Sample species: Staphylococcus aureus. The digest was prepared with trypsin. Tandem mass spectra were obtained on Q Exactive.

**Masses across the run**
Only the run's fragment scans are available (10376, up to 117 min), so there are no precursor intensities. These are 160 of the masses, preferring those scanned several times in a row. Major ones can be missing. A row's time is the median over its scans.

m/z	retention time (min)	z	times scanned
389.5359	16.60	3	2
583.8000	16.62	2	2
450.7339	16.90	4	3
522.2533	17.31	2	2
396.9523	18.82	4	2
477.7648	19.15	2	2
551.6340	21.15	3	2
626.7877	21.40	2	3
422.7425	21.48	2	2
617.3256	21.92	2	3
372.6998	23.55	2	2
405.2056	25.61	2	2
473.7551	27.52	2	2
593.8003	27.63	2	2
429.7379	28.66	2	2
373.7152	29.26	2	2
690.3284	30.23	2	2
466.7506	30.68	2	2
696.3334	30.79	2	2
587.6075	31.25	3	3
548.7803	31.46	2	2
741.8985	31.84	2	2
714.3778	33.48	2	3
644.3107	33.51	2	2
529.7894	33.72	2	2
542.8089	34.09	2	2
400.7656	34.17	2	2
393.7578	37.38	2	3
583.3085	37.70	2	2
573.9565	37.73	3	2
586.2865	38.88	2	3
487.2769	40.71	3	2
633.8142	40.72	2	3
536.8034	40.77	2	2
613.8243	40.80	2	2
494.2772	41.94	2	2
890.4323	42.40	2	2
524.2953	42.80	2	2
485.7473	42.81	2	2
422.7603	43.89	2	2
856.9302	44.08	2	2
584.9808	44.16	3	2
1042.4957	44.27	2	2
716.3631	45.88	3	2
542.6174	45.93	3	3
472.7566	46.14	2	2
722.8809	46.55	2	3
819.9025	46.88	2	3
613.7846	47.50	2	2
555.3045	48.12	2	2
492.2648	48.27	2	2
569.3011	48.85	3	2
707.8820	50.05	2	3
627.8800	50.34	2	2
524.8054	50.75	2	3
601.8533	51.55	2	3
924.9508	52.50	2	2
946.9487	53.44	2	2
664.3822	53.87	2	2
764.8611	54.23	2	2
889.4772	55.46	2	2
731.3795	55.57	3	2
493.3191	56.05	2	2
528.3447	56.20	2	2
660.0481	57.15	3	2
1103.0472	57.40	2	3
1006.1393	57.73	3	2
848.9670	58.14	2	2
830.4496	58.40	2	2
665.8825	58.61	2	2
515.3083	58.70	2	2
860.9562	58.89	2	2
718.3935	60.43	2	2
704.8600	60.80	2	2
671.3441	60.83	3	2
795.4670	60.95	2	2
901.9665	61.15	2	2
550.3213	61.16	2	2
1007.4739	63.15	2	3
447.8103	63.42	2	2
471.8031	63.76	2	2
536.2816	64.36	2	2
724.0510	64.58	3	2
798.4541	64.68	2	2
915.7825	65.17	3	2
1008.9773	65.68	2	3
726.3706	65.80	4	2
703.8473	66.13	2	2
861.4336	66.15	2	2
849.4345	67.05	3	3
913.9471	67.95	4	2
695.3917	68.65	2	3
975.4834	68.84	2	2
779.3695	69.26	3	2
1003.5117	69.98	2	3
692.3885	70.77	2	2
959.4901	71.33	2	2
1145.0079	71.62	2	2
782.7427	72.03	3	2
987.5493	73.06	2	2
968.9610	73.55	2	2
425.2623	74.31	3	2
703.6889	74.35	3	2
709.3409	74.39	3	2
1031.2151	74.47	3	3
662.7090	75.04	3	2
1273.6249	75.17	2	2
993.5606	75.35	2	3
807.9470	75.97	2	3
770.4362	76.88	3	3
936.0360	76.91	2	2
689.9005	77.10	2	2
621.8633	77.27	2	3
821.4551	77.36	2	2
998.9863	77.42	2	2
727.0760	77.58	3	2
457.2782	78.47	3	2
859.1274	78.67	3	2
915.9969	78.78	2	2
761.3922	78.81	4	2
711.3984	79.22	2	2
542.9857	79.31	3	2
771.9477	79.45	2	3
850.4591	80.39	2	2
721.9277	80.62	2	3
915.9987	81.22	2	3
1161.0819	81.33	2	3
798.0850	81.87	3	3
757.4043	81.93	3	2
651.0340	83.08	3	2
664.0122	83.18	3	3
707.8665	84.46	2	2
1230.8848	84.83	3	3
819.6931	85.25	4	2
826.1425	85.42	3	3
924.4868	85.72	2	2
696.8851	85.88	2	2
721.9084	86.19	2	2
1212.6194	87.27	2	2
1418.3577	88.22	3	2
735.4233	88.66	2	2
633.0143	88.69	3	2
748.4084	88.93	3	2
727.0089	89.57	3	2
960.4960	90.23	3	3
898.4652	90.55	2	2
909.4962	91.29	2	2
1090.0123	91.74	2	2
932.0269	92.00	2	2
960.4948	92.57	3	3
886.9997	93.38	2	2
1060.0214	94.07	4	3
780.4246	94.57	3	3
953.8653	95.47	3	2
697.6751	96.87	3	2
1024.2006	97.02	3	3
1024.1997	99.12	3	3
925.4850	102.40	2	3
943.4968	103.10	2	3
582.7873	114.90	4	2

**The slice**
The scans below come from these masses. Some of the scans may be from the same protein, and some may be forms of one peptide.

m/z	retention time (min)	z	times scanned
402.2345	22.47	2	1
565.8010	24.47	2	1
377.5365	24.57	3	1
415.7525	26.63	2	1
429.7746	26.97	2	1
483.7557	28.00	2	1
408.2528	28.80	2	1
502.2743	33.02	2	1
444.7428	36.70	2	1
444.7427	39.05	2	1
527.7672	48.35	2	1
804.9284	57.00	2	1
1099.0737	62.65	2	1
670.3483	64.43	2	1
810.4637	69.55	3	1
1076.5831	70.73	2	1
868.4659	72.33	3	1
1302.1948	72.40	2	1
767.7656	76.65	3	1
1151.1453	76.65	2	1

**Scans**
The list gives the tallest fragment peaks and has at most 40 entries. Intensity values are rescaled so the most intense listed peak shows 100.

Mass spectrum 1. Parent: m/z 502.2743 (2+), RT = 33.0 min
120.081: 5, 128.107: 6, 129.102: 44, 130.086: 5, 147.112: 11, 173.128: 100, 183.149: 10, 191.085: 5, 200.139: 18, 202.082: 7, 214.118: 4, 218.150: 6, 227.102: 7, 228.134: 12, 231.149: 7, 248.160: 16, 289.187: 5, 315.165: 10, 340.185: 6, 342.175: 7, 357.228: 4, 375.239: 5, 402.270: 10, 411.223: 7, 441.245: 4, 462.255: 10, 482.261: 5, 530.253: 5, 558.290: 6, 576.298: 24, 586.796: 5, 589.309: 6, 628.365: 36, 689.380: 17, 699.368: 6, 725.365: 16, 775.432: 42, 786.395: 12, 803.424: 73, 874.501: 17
Annotated peaks:
mz,ion
147.112,y1
248.160,y2
462.255,y4
576.298,y5
689.380,y6
803.424,y7
315.165,b3
129.102,y1-H2O
130.086,y1-NH3
558.290,y5-H2O
786.395,y7-NH3
411.223,b4-NH3
173.128,a2
200.139,int(IN-CO)
214.118,int(NV)
228.134,int(IN)
342.175,int(NIN)
441.245,int(NINV)
Candidate peptides:
- SININVDTK (0.99)
Source protein: MAP domain-containing protein (GZ130_12980, A0ABD6JJ91)
Probably co-isolated: KVFPELAAK, charge 2, m/z 501.80; its peaks: y2 218.150, y3 289.187, b3 375.239, y4 402.270, y6 628.365, y7 775.432, y8 874.501

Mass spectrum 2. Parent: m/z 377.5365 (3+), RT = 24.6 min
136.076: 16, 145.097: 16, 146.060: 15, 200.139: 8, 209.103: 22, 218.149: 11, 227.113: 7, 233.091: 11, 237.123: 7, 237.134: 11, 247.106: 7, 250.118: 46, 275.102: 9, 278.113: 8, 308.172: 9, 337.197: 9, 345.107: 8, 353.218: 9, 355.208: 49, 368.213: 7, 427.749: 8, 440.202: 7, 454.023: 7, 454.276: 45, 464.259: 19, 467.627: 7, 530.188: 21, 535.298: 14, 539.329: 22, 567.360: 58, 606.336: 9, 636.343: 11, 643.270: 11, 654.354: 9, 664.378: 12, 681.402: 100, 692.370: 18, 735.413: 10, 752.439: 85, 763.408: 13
Annotated peaks:
mz,ion
218.149,y2
355.208,y3
454.276,y4
567.360,y5
681.402,y6
752.439,y7
278.113,b2
200.139,y2-H2O
337.197,y3-H2O
664.378,y6-NH3
735.413,y7-NH3
368.213,y7-NH3^2
250.118,a2
209.103,int(HA)
237.134,int(VH)
308.172,int(VHA)
464.259,int(NLVH)
136.076,immonium Y
Candidate peptides:
- NYTANLVHAK (0.99)
Source protein: MAP domain-containing protein (GZ130_12980, A0ABD6JJ91)

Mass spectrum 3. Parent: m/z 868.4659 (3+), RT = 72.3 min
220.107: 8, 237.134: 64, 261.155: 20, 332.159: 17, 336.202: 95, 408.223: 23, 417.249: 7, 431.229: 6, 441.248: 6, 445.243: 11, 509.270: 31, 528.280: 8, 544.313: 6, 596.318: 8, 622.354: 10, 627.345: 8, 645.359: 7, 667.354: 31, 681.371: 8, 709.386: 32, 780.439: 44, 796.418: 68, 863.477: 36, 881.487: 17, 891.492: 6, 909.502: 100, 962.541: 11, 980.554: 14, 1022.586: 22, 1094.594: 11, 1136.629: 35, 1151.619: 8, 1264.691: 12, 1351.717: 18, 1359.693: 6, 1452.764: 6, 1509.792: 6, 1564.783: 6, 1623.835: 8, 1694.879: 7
Annotated peaks:
mz,ion
261.155,y2
408.223,y3
509.270,y4
622.354,y5
709.386,y6
796.418,y7
909.502,y8
1022.586,y9
1136.629,y10
1264.691,y11
1351.717,y12
1452.764,y13
1509.792,y14
1623.835,y15
237.134,b2
336.202,b3
596.318,b5
667.354,b6
780.439,b7
881.487,b8
441.248,b8^2
980.554,b9
1094.594,b10
1151.619,b11
1694.879,b16
891.492,y8-H2O
863.477,b8-H2O
962.541,b9-H2O
1564.783,b15-NH3
332.159,int(PYA)
431.229,int(VPYA)
445.243,int(PYAI)
645.359,int(PYAITV)
Candidate peptides:
- VHVPYAITVNGTSQNILSSLTFNK (0.99)
Source protein: MAP domain-containing protein (GZ130_12980, A0ABD6JJ91)

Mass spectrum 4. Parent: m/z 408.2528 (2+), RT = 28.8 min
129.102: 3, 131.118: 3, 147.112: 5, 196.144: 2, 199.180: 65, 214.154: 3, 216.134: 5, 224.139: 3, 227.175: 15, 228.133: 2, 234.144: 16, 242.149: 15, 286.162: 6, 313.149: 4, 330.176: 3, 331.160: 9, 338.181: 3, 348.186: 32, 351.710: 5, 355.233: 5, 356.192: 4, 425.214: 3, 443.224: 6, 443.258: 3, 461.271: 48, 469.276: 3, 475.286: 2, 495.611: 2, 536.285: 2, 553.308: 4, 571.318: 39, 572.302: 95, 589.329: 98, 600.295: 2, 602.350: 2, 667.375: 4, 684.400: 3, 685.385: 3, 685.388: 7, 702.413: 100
Annotated peaks:
mz,ion
147.112,y1
234.144,y2
348.186,y3
461.271,y4
589.329,y5
702.413,y6
351.710,y6^2
227.175,b2
355.233,b3
129.102,y1-H2O
216.134,y2-H2O
330.176,y3-H2O
331.160,y3-NH3
443.258,y4-H2O
571.318,y5-H2O
572.302,y5-NH3
286.162,y5-H2O^2
684.400,y6-H2O
685.388,y6-NH3
199.180,a2
214.154,int(LQ-CO)
228.133,int(LN)
242.149,int(LQ)
356.192,int(QLN)
443.224,int(QLNS)
469.276,int(LQLN)
Candidate peptides:
- ILQLNSK (0.99)
Source protein: MAP domain-containing protein (GZ130_12980, A0ABD6JJ91)

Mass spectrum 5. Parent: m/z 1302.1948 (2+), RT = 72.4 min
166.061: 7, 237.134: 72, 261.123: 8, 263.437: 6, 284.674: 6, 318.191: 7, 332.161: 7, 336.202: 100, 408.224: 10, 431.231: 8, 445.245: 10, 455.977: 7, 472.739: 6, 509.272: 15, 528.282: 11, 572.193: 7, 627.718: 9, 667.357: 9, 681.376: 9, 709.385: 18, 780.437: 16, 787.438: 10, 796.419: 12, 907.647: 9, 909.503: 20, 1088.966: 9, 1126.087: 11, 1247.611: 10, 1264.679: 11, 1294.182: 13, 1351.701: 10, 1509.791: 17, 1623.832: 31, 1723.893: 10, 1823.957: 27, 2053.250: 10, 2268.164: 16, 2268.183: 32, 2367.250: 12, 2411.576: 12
Same neutral mass as scan 3, in a different charge state and at about the same time. The peaks in common include scan 3's y3, y4, y6, y7, y8, y11, y14 and y15.
Annotated peaks:
mz,ion
408.224,y3
509.272,y4
709.385,y6
796.419,y7
909.503,y8
1264.679,y11
1509.791,y14
1623.832,y15
1823.957,y17
2268.183,y21
2367.250,y22
237.134,b2
336.202,b3
667.357,b6
780.437,b7
1126.087,y21-NH3^2
318.191,b3-H2O
261.123,int(PY)
332.161,int(PYA)
431.231,int(VPYA)
445.245,int(PYAI)
Candidate peptides:
- VHVPYAITVNGTSQNILSSLTFNK (0.99)
Source protein: MAP domain-containing protein (GZ130_12980, A0ABD6JJ91)

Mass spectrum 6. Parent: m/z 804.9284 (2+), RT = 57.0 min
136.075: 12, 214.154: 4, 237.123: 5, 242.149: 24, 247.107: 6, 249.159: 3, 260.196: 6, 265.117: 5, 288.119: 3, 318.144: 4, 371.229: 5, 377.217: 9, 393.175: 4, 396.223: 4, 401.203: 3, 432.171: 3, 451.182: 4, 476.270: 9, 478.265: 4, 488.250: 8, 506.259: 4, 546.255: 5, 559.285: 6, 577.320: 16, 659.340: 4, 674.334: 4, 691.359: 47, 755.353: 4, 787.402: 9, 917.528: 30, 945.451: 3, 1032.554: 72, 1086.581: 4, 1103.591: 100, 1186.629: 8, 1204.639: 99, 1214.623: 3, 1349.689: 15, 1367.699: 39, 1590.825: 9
Annotated peaks:
mz,ion
260.196,y2
476.270,y4
577.320,y5
691.359,y6
917.528,y8
1103.591,y10
1204.639,y11
1367.699,y12
242.149,b3
506.259,b5
371.229,y3-H2O
674.334,y6-NH3
1186.629,y11-H2O
1349.689,y12-H2O
488.250,b5-H2O
559.285,b6-H2O
787.402,b8-H2O
214.154,a3
478.265,a5
237.123,int(YT-CO)
247.107,int(YT-H2O)
265.117,int(YT)
288.119,int(TAD)
401.203,int(TADL)
432.171,int(NTSE)
451.182,int(YTAD)
136.075,immonium Y
Candidate peptides:
- AGIYTADLINTSEIK (0.99)
Source protein: MAP domain-containing protein (GZ130_12980, A0ABD6JJ91)

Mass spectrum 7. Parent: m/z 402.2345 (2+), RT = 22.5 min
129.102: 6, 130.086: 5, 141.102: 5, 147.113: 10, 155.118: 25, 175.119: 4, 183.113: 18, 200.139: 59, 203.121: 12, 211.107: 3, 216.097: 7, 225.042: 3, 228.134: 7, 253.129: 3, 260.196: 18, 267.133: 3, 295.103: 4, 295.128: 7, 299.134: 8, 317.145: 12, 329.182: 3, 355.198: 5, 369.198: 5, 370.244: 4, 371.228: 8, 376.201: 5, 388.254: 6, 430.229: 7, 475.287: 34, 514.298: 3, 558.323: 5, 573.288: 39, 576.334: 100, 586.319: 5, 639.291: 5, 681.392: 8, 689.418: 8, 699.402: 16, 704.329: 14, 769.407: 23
Annotated peaks:
mz,ion
147.113,y1
260.196,y2
388.254,y3
475.287,y4
576.334,y5
689.418,y6
228.134,b2
329.182,b3
129.102,y1-H2O
130.086,y1-NH3
370.244,y3-H2O
371.228,y3-NH3
558.323,y5-H2O
211.107,b2-NH3
200.139,a2
216.097,int(SQ)
299.134,int(TSQ-H2O)
317.145,int(TSQ)
430.229,int(LTSQ)
Candidate peptides:
- NLTSQIK (0.99)
Source protein: MAP domain-containing protein (GZ130_12980, A0ABD6JJ91)

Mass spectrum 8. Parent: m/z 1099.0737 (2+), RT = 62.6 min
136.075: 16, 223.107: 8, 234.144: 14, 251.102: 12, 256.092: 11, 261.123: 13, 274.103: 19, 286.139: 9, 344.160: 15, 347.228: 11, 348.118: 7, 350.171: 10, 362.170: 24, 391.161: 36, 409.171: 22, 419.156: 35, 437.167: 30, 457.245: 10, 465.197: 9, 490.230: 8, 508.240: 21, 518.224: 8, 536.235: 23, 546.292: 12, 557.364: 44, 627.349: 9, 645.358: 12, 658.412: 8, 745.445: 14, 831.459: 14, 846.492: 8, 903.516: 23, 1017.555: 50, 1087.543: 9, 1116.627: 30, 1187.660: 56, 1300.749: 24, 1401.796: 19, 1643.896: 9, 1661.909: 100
Annotated peaks:
mz,ion
234.144,y2
347.228,y3
557.364,y5
658.412,y6
745.445,y7
846.492,y8
903.516,y9
1017.555,y10
1116.627,y11
1187.660,y12
1300.749,y13
1401.796,y14
1661.909,y16
831.459,y16^2
274.103,b3
437.167,b4
536.235,b5
1643.896,y16-H2O
256.092,b3-H2O
419.156,b4-H2O
518.224,b5-H2O
409.171,a4
508.240,a5
223.107,int(SY-CO)
251.102,int(SY)
261.123,int(PY)
286.139,int(STP)
344.160,int(PYT-H2O)
350.171,int(SYV)
362.170,int(PYT)
465.197,int(DSYV)
546.292,int(PYTIA)
645.358,int(PYTIAV)
136.075,immonium Y
Candidate peptides:
- ADSYVPYTIAVNGTSTPILSK (0.99)
Source protein: MAP domain-containing protein (GZ130_12980, A0ABD6JJ91)

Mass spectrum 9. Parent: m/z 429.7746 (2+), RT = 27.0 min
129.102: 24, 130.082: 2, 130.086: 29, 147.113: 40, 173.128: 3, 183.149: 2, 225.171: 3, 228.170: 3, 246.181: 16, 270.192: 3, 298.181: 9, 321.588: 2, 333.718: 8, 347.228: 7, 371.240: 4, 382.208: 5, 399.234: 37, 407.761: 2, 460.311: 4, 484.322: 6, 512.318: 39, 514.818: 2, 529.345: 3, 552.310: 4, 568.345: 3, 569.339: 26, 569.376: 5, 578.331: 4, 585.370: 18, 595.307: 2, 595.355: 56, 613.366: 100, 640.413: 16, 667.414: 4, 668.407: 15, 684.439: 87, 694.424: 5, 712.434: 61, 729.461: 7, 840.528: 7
Annotated peaks:
mz,ion
147.113,y1
246.181,y2
347.228,y3
460.311,y4
270.192,b2
399.234,b3
512.318,b4
613.366,b5
712.434,b6
129.102,y1-H2O
130.086,y1-NH3
228.170,y2-H2O
382.208,b3-NH3
595.355,b5-H2O
298.181,b5-H2O^2
694.424,b6-H2O
371.240,a3
484.322,a4
585.370,a5
684.439,a6
Candidate peptides:
- RIEITVK (0.99)
Source protein: MAP domain-containing protein (GZ130_12980, A0ABD6JJ91)

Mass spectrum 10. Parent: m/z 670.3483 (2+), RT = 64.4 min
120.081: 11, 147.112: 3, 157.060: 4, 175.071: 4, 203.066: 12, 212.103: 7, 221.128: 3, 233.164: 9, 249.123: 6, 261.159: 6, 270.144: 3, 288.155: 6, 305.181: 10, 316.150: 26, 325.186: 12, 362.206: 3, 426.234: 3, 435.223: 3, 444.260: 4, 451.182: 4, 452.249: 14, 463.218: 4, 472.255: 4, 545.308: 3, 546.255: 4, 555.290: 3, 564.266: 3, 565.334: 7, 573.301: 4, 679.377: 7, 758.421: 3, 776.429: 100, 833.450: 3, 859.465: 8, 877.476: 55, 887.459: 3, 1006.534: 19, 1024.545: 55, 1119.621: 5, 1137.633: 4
Annotated peaks:
mz,ion
147.112,y1
305.181,y3
452.249,y4
565.334,y5
679.377,y6
776.429,y7
877.476,y8
1024.545,y9
1137.633,y10
203.066,b2
316.150,b3
463.218,b4
564.266,b5
435.223,y4-NH3
758.421,y7-H2O
859.465,y8-H2O
1006.534,y9-H2O
1119.621,y10-H2O
546.255,b5-H2O
175.071,a2
288.155,a3
212.103,int(PN)
221.128,int(FT-CO)
233.164,int(IF-CO)
249.123,int(FT)
261.159,int(IF)
325.186,int(PNL)
362.206,int(IFT)
426.234,int(TPNL)
472.255,int(PNLF)
120.081,immonium F
Candidate peptides:
- SDIFTPNLFSAK (0.99)
Source protein: MAP domain-containing protein (GZ130_12980, A0ABD6JJ91)

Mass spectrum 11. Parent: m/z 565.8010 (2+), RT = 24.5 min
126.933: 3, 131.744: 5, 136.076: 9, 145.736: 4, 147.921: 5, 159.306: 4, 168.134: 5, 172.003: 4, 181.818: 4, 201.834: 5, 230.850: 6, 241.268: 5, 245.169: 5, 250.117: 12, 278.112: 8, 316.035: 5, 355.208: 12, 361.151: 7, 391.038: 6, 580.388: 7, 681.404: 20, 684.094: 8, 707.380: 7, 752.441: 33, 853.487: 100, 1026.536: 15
The same neutral mass as scan 2, at another charge and at about the same time. The peaks in common include that scan's b2, y3, y6 and y7.
Annotated peaks:
mz,ion
355.208,y3
681.404,y6
752.441,y7
853.487,y8
278.112,b2
361.151,b3-H2O
250.117,a2
136.076,immonium Y
Candidate peptides:
- NYTANLVHAK (0.90)
Source protein: MAP domain-containing protein (GZ130_12980, A0ABD6JJ91)

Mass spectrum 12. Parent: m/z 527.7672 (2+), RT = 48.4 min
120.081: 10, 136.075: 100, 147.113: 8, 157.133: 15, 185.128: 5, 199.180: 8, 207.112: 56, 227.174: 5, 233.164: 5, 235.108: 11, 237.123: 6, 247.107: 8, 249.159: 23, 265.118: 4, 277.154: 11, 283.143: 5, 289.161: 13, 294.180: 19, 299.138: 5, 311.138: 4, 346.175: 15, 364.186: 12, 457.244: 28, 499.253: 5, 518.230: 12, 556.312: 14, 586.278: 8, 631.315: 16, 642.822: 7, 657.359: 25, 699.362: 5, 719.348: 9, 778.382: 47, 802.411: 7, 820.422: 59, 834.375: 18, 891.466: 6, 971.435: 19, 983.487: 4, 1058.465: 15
Annotated peaks:
mz,ion
147.113,y1
294.180,y2
457.244,y3
556.312,y4
657.359,y5
820.422,y6
983.487,y7
235.108,b2
277.154,y2-NH3
802.411,y6-H2O
207.112,a2
237.123,int(YT-CO)
247.107,int(YT-H2O)
265.118,int(YT)
283.143,int(YF-CO)
311.138,int(YF)
346.175,int(YTV-H2O)
364.186,int(YTV)
120.081,immonium F
136.075,immonium Y
Candidate peptides:
- AYYTVYFK (0.99)
Source protein: MAP domain-containing protein (GZ130_12980, A0ABD6JJ91)

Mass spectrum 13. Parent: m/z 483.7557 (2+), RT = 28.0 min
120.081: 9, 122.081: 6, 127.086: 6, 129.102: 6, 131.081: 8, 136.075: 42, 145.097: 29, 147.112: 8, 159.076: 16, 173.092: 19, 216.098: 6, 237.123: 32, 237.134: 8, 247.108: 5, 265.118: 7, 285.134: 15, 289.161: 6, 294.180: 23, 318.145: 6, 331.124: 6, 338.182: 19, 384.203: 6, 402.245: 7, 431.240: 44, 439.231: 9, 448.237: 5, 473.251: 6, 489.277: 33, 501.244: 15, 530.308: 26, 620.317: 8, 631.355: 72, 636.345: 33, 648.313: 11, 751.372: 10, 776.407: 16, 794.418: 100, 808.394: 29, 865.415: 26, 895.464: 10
Annotated peaks:
mz,ion
147.112,y1
294.180,y2
431.240,y3
530.308,y4
631.355,y5
794.418,y6
895.464,y7
448.237,y7^2
173.092,b2
129.102,y1-H2O
776.407,y6-H2O
439.231,y7-H2O^2
318.145,b3-H2O
145.097,a2
237.123,int(TY-CO)
237.134,int(VH)
247.108,int(TY-H2O)
265.118,int(TY)
285.134,int(HF)
338.182,int(TVH)
384.203,int(VHF)
501.244,int(YTVH)
120.081,immonium F
136.075,immonium Y
Candidate peptides:
- ATYTVHFK (0.99)
Source protein: MAP domain-containing protein (GZ130_12980, A0ABD6JJ91)

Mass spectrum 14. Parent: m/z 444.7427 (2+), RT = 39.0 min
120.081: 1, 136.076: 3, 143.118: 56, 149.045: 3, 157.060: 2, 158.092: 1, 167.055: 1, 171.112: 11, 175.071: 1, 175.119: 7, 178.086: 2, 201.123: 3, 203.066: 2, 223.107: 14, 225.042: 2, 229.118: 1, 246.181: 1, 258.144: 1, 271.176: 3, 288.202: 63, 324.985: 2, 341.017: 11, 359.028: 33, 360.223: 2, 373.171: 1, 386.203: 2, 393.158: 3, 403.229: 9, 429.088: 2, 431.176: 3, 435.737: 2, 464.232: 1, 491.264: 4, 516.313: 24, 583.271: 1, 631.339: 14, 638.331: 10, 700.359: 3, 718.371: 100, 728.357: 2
Annotated peaks:
mz,ion
175.119,y1
288.202,y2
403.229,y3
516.313,y4
631.339,y5
718.371,y6
171.112,b2
258.144,b3
373.171,b4
158.092,y1-NH3
271.176,y2-NH3
386.203,y3-NH3
700.359,y6-H2O
583.271,b6-H2O
143.118,a2
435.737,precursor-H2O^2
175.071,int(SD-CO)
201.123,int(IS)
203.066,int(SD)
229.118,int(DI)
431.176,int(SDID)
Candidate peptides:
- GISDIDLR (0.99)
Source protein: MAP domain-containing protein (GZ130_12980, A0ABD6JJ91)

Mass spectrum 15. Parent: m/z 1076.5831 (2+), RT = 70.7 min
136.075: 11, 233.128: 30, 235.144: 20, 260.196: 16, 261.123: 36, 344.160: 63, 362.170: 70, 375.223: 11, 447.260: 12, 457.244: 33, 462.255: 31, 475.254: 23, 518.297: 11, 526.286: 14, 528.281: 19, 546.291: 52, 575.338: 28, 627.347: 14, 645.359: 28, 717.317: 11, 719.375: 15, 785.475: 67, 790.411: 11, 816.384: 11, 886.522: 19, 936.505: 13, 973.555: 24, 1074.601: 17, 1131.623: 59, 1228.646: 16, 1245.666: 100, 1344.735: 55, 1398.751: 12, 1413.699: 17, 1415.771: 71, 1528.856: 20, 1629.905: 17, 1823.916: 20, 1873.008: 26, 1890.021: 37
Annotated peaks:
mz,ion
260.196,y2
375.223,y3
462.255,y4
575.338,y5
785.475,y7
886.522,y8
973.555,y9
1074.601,y10
1131.623,y11
1245.666,y12
1344.735,y13
1415.771,y14
1528.856,y15
1629.905,y16
1890.021,y18
1228.646,y12-NH3
1398.751,y14-NH3
936.505,y18-H2O^2
719.375,b6-H2O
790.411,b7-H2O
235.144,a2
233.128,int(PY-CO)
261.123,int(PY)
344.160,int(PYT-H2O)
362.170,int(PYT)
475.254,int(PYTI)
526.286,int(PILSD)
546.291,int(PYTIA)
645.359,int(PYTIAV)
136.075,immonium Y
Candidate peptides:
- YVPYTIAVNGTSTPILSDLK (0.99)
Source protein: MAP domain-containing protein (GZ130_12980, A0ABD6JJ91)
Probably co-isolated: SELPAEINEQLIVEYYSR, charge 2, m/z 1077.04; its peaks: y5 717.317, y6 816.384, y11 1413.699, y15 1823.916

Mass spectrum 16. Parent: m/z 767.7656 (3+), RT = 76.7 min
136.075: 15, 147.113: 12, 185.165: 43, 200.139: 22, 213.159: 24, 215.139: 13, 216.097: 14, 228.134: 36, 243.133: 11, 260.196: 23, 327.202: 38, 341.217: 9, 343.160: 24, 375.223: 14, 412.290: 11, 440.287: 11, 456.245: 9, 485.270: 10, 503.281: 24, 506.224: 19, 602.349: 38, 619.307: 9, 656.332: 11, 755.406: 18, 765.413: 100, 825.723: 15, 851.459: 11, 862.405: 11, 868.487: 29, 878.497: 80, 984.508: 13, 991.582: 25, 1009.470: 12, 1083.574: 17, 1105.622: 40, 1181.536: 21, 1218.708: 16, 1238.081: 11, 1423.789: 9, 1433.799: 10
Annotated peaks:
mz,ion
147.113,y1
260.196,y2
375.223,y3
503.281,y4
602.349,y5
765.413,y6
878.497,y7
991.582,y8
1105.622,y9
1218.708,y10
1433.799,y12
213.159,b2
327.202,b3
440.287,b4
755.406,b7
868.487,b8
1083.574,b10
1423.789,b13
485.270,y4-H2O
851.459,b8-NH3
185.165,a2
412.290,a4
200.139,int(IN-CO)
216.097,int(SQ)
228.134,int(IN)
341.217,int(INI)
343.160,int(VQD)
456.245,int(VQDI)
506.224,int(YVQD)
136.075,immonium Y
Candidate peptides:
- VININSNISQLNLLYVQDIK (0.99)
Source protein: MAP domain-containing protein (GZ130_12980, A0ABD6JJ91)

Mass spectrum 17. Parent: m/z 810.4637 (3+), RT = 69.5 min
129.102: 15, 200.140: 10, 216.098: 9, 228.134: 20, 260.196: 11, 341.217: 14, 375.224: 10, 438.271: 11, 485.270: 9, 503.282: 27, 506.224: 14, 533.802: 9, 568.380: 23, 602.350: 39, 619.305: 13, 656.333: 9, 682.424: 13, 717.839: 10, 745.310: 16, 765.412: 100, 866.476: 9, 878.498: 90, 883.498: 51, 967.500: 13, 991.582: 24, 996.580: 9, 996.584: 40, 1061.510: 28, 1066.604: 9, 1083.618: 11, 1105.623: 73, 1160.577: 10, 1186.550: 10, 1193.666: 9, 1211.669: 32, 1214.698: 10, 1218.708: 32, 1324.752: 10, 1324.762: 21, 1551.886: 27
Against scan 16, this peptide measures about 128.09 Da heavier. The peaks in common include scan 16's y3, y4, y5, y6, y7, y8, y9 and y10. Moved by the same mass: scan 16's b4 to 568.380 (b5 here), b7 to 883.498 (b8 here), b8 to 996.584 (b9 here), b10 to 1211.669 (b11 here), b13 to 1551.886 (b14 here).
Annotated peaks:
mz,ion
260.196,y2
375.224,y3
503.282,y4
602.350,y5
765.412,y6
878.498,y7
991.582,y8
1105.623,y9
1218.708,y10
568.380,b5
682.424,b6
883.498,b8
996.584,b9
1083.618,b10
1211.669,b11
1324.762,b12
1551.886,b14
129.102,y1-H2O
485.270,y4-H2O
438.271,b4-NH3
866.476,b8-NH3
533.802,b10-NH3^2
1193.666,b11-H2O
200.140,int(IN-CO)
216.098,int(SQ)
228.134,int(IN)
341.217,int(INI)
506.224,int(YVQD)
Candidate peptides:
- KVININSNISQLNLLYVQDIK (0.99)
Source protein: MAP domain-containing protein (GZ130_12980, A0ABD6JJ91)

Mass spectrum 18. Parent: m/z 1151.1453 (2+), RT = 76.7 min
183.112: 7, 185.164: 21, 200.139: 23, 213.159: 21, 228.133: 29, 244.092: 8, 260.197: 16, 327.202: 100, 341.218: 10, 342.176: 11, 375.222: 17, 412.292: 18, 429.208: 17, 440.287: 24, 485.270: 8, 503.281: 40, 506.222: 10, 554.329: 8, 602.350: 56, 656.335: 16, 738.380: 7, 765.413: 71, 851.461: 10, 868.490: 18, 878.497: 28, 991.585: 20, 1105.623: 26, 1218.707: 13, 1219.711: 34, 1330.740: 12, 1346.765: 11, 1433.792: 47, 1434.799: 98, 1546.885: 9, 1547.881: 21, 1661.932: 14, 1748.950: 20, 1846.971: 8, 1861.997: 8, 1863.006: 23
The same neutral mass as scan 16, in a different charge state and at about the same time. Shared peaks include that scan's y4, y5, y6, y7, y8, y9, y10 and y12.
Annotated peaks:
mz,ion
260.197,y2
375.222,y3
503.281,y4
602.350,y5
765.413,y6
878.497,y7
991.585,y8
1105.623,y9
1218.707,y10
1346.765,y11
1433.792,y12
1546.885,y13
1861.997,y16
213.159,b2
327.202,b3
440.287,b4
554.329,b5
868.490,b8
485.270,y4-H2O
738.380,b7-NH3
851.461,b8-NH3
185.164,a2
412.292,a4
200.139,int(IN-CO)
228.133,int(IN)
244.092,int(QD)
341.218,int(INI)
342.176,int(NIN)
429.208,int(NINS)
506.222,int(YVQD)
Candidate peptides:
- VININSNISQLNLLYVQDIK (0.99)
Source protein: MAP domain-containing protein (GZ130_12980, A0ABD6JJ91)

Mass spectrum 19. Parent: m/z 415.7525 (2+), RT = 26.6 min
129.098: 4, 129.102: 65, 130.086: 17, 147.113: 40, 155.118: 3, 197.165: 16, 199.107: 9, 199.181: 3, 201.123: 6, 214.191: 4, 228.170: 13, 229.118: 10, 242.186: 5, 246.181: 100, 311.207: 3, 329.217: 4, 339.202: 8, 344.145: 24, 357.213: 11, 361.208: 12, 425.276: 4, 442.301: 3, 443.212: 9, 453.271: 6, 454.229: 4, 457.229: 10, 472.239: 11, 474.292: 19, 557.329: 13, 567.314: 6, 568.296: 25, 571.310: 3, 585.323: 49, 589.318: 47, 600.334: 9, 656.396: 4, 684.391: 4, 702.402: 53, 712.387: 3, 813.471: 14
Annotated peaks:
mz,ion
147.113,y1
246.181,y2
361.208,y3
474.292,y4
589.318,y5
702.402,y6
242.186,b2
357.213,b3
585.323,b5
684.391,b6
129.102,y1-H2O
130.086,y1-NH3
228.170,y2-H2O
571.310,y5-H2O
339.202,b3-H2O
453.271,b4-NH3
567.314,b5-H2O
568.296,b5-NH3
214.191,a2
329.217,a3
557.329,a5
656.396,a6
201.123,int(ID-CO)
229.118,int(ID)
344.145,int(DID)
443.212,int(DIDV)
457.229,int(IDID)
Candidate peptides:
- KIDIDVK (0.99)
Source protein: MAP domain-containing protein (GZ130_12980, A0ABD6JJ91)

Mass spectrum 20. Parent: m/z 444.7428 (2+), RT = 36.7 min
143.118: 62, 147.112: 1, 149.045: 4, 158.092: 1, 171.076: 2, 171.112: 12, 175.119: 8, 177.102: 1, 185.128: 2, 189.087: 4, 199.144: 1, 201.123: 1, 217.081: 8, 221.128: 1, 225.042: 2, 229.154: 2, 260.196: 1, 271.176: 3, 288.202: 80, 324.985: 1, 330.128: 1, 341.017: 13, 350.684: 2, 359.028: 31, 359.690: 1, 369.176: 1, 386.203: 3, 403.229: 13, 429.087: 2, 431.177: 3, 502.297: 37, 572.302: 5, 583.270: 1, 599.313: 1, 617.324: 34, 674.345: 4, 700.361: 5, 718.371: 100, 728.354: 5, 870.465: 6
Annotated peaks:
mz,ion
175.119,y1
288.202,y2
403.229,y3
502.297,y4
617.324,y5
718.371,y6
359.690,y6^2
171.112,b2
158.092,y1-NH3
271.176,y2-NH3
386.203,y3-NH3
599.313,y5-H2O
700.361,y6-H2O
350.684,y6-H2O^2
369.176,b4-H2O
583.270,b6-H2O
143.118,a2
189.087,int(TD-CO)
217.081,int(TD)
330.128,int(DVD)
431.177,int(TDVD)
Candidate peptides:
- GITDVDLR (0.99)
Source protein: MAP domain-containing protein (GZ130_12980, A0ABD6JJ91)

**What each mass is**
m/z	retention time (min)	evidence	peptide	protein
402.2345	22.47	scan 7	NLTSQIK	MAP domain-containing protein (A0ABD6JJ91)
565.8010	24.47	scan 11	NYTANLVHAK	MAP domain-containing protein (A0ABD6JJ91)
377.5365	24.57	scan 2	NYTANLVHAK	MAP domain-containing protein (A0ABD6JJ91)
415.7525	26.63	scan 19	KIDIDVK	MAP domain-containing protein (A0ABD6JJ91)
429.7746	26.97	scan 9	RIEITVK	MAP domain-containing protein (A0ABD6JJ91)
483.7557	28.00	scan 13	ATYTVHFK	MAP domain-containing protein (A0ABD6JJ91)
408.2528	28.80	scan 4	ILQLNSK	MAP domain-containing protein (A0ABD6JJ91)
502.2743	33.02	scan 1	SININVDTK	MAP domain-containing protein (A0ABD6JJ91)
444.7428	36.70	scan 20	GITDVDLR	MAP domain-containing protein (A0ABD6JJ91)
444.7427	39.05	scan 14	GISDIDLR	MAP domain-containing protein (A0ABD6JJ91)
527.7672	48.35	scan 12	AYYTVYFK	MAP domain-containing protein (A0ABD6JJ91)
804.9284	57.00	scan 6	AGIYTADLINTSEIK	MAP domain-containing protein (A0ABD6JJ91)
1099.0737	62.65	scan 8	ADSYVPYTIAVNGTSTPILSK	MAP domain-containing protein (A0ABD6JJ91)
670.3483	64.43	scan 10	SDIFTPNLFSAK	MAP domain-containing protein (A0ABD6JJ91)
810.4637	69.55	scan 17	KVININSNISQLNLLYVQDIK	MAP domain-containing protein (A0ABD6JJ91)
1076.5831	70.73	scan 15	YVPYTIAVNGTSTPILSDLK	MAP domain-containing protein (A0ABD6JJ91)
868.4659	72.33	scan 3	VHVPYAITVNGTSQNILSSLTFNK	MAP domain-containing protein (A0ABD6JJ91)
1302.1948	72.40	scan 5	VHVPYAITVNGTSQNILSSLTFNK	MAP domain-containing protein (A0ABD6JJ91)
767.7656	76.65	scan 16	VININSNISQLNLLYVQDIK	MAP domain-containing protein (A0ABD6JJ91)
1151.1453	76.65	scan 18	VININSNISQLNLLYVQDIK	MAP domain-containing protein (A0ABD6JJ91)

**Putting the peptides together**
- Scans 1, 2, 3, 4, 5, 6, 7, 8, 9, 10, 11, 12, 13, 14, 15, 16, 17, 18, 19 and 20: 17 peptides of MAP domain-containing protein (GZ130_12980, A0ABD6JJ91). These scans cover residues 49-72, 94-101, 124-138, 205-212, 250-258, 300-306, 326-333, 339-355, 359-365, 375-394, 431-438, 443-470, 477-497 and 554-565 of its 584 residues.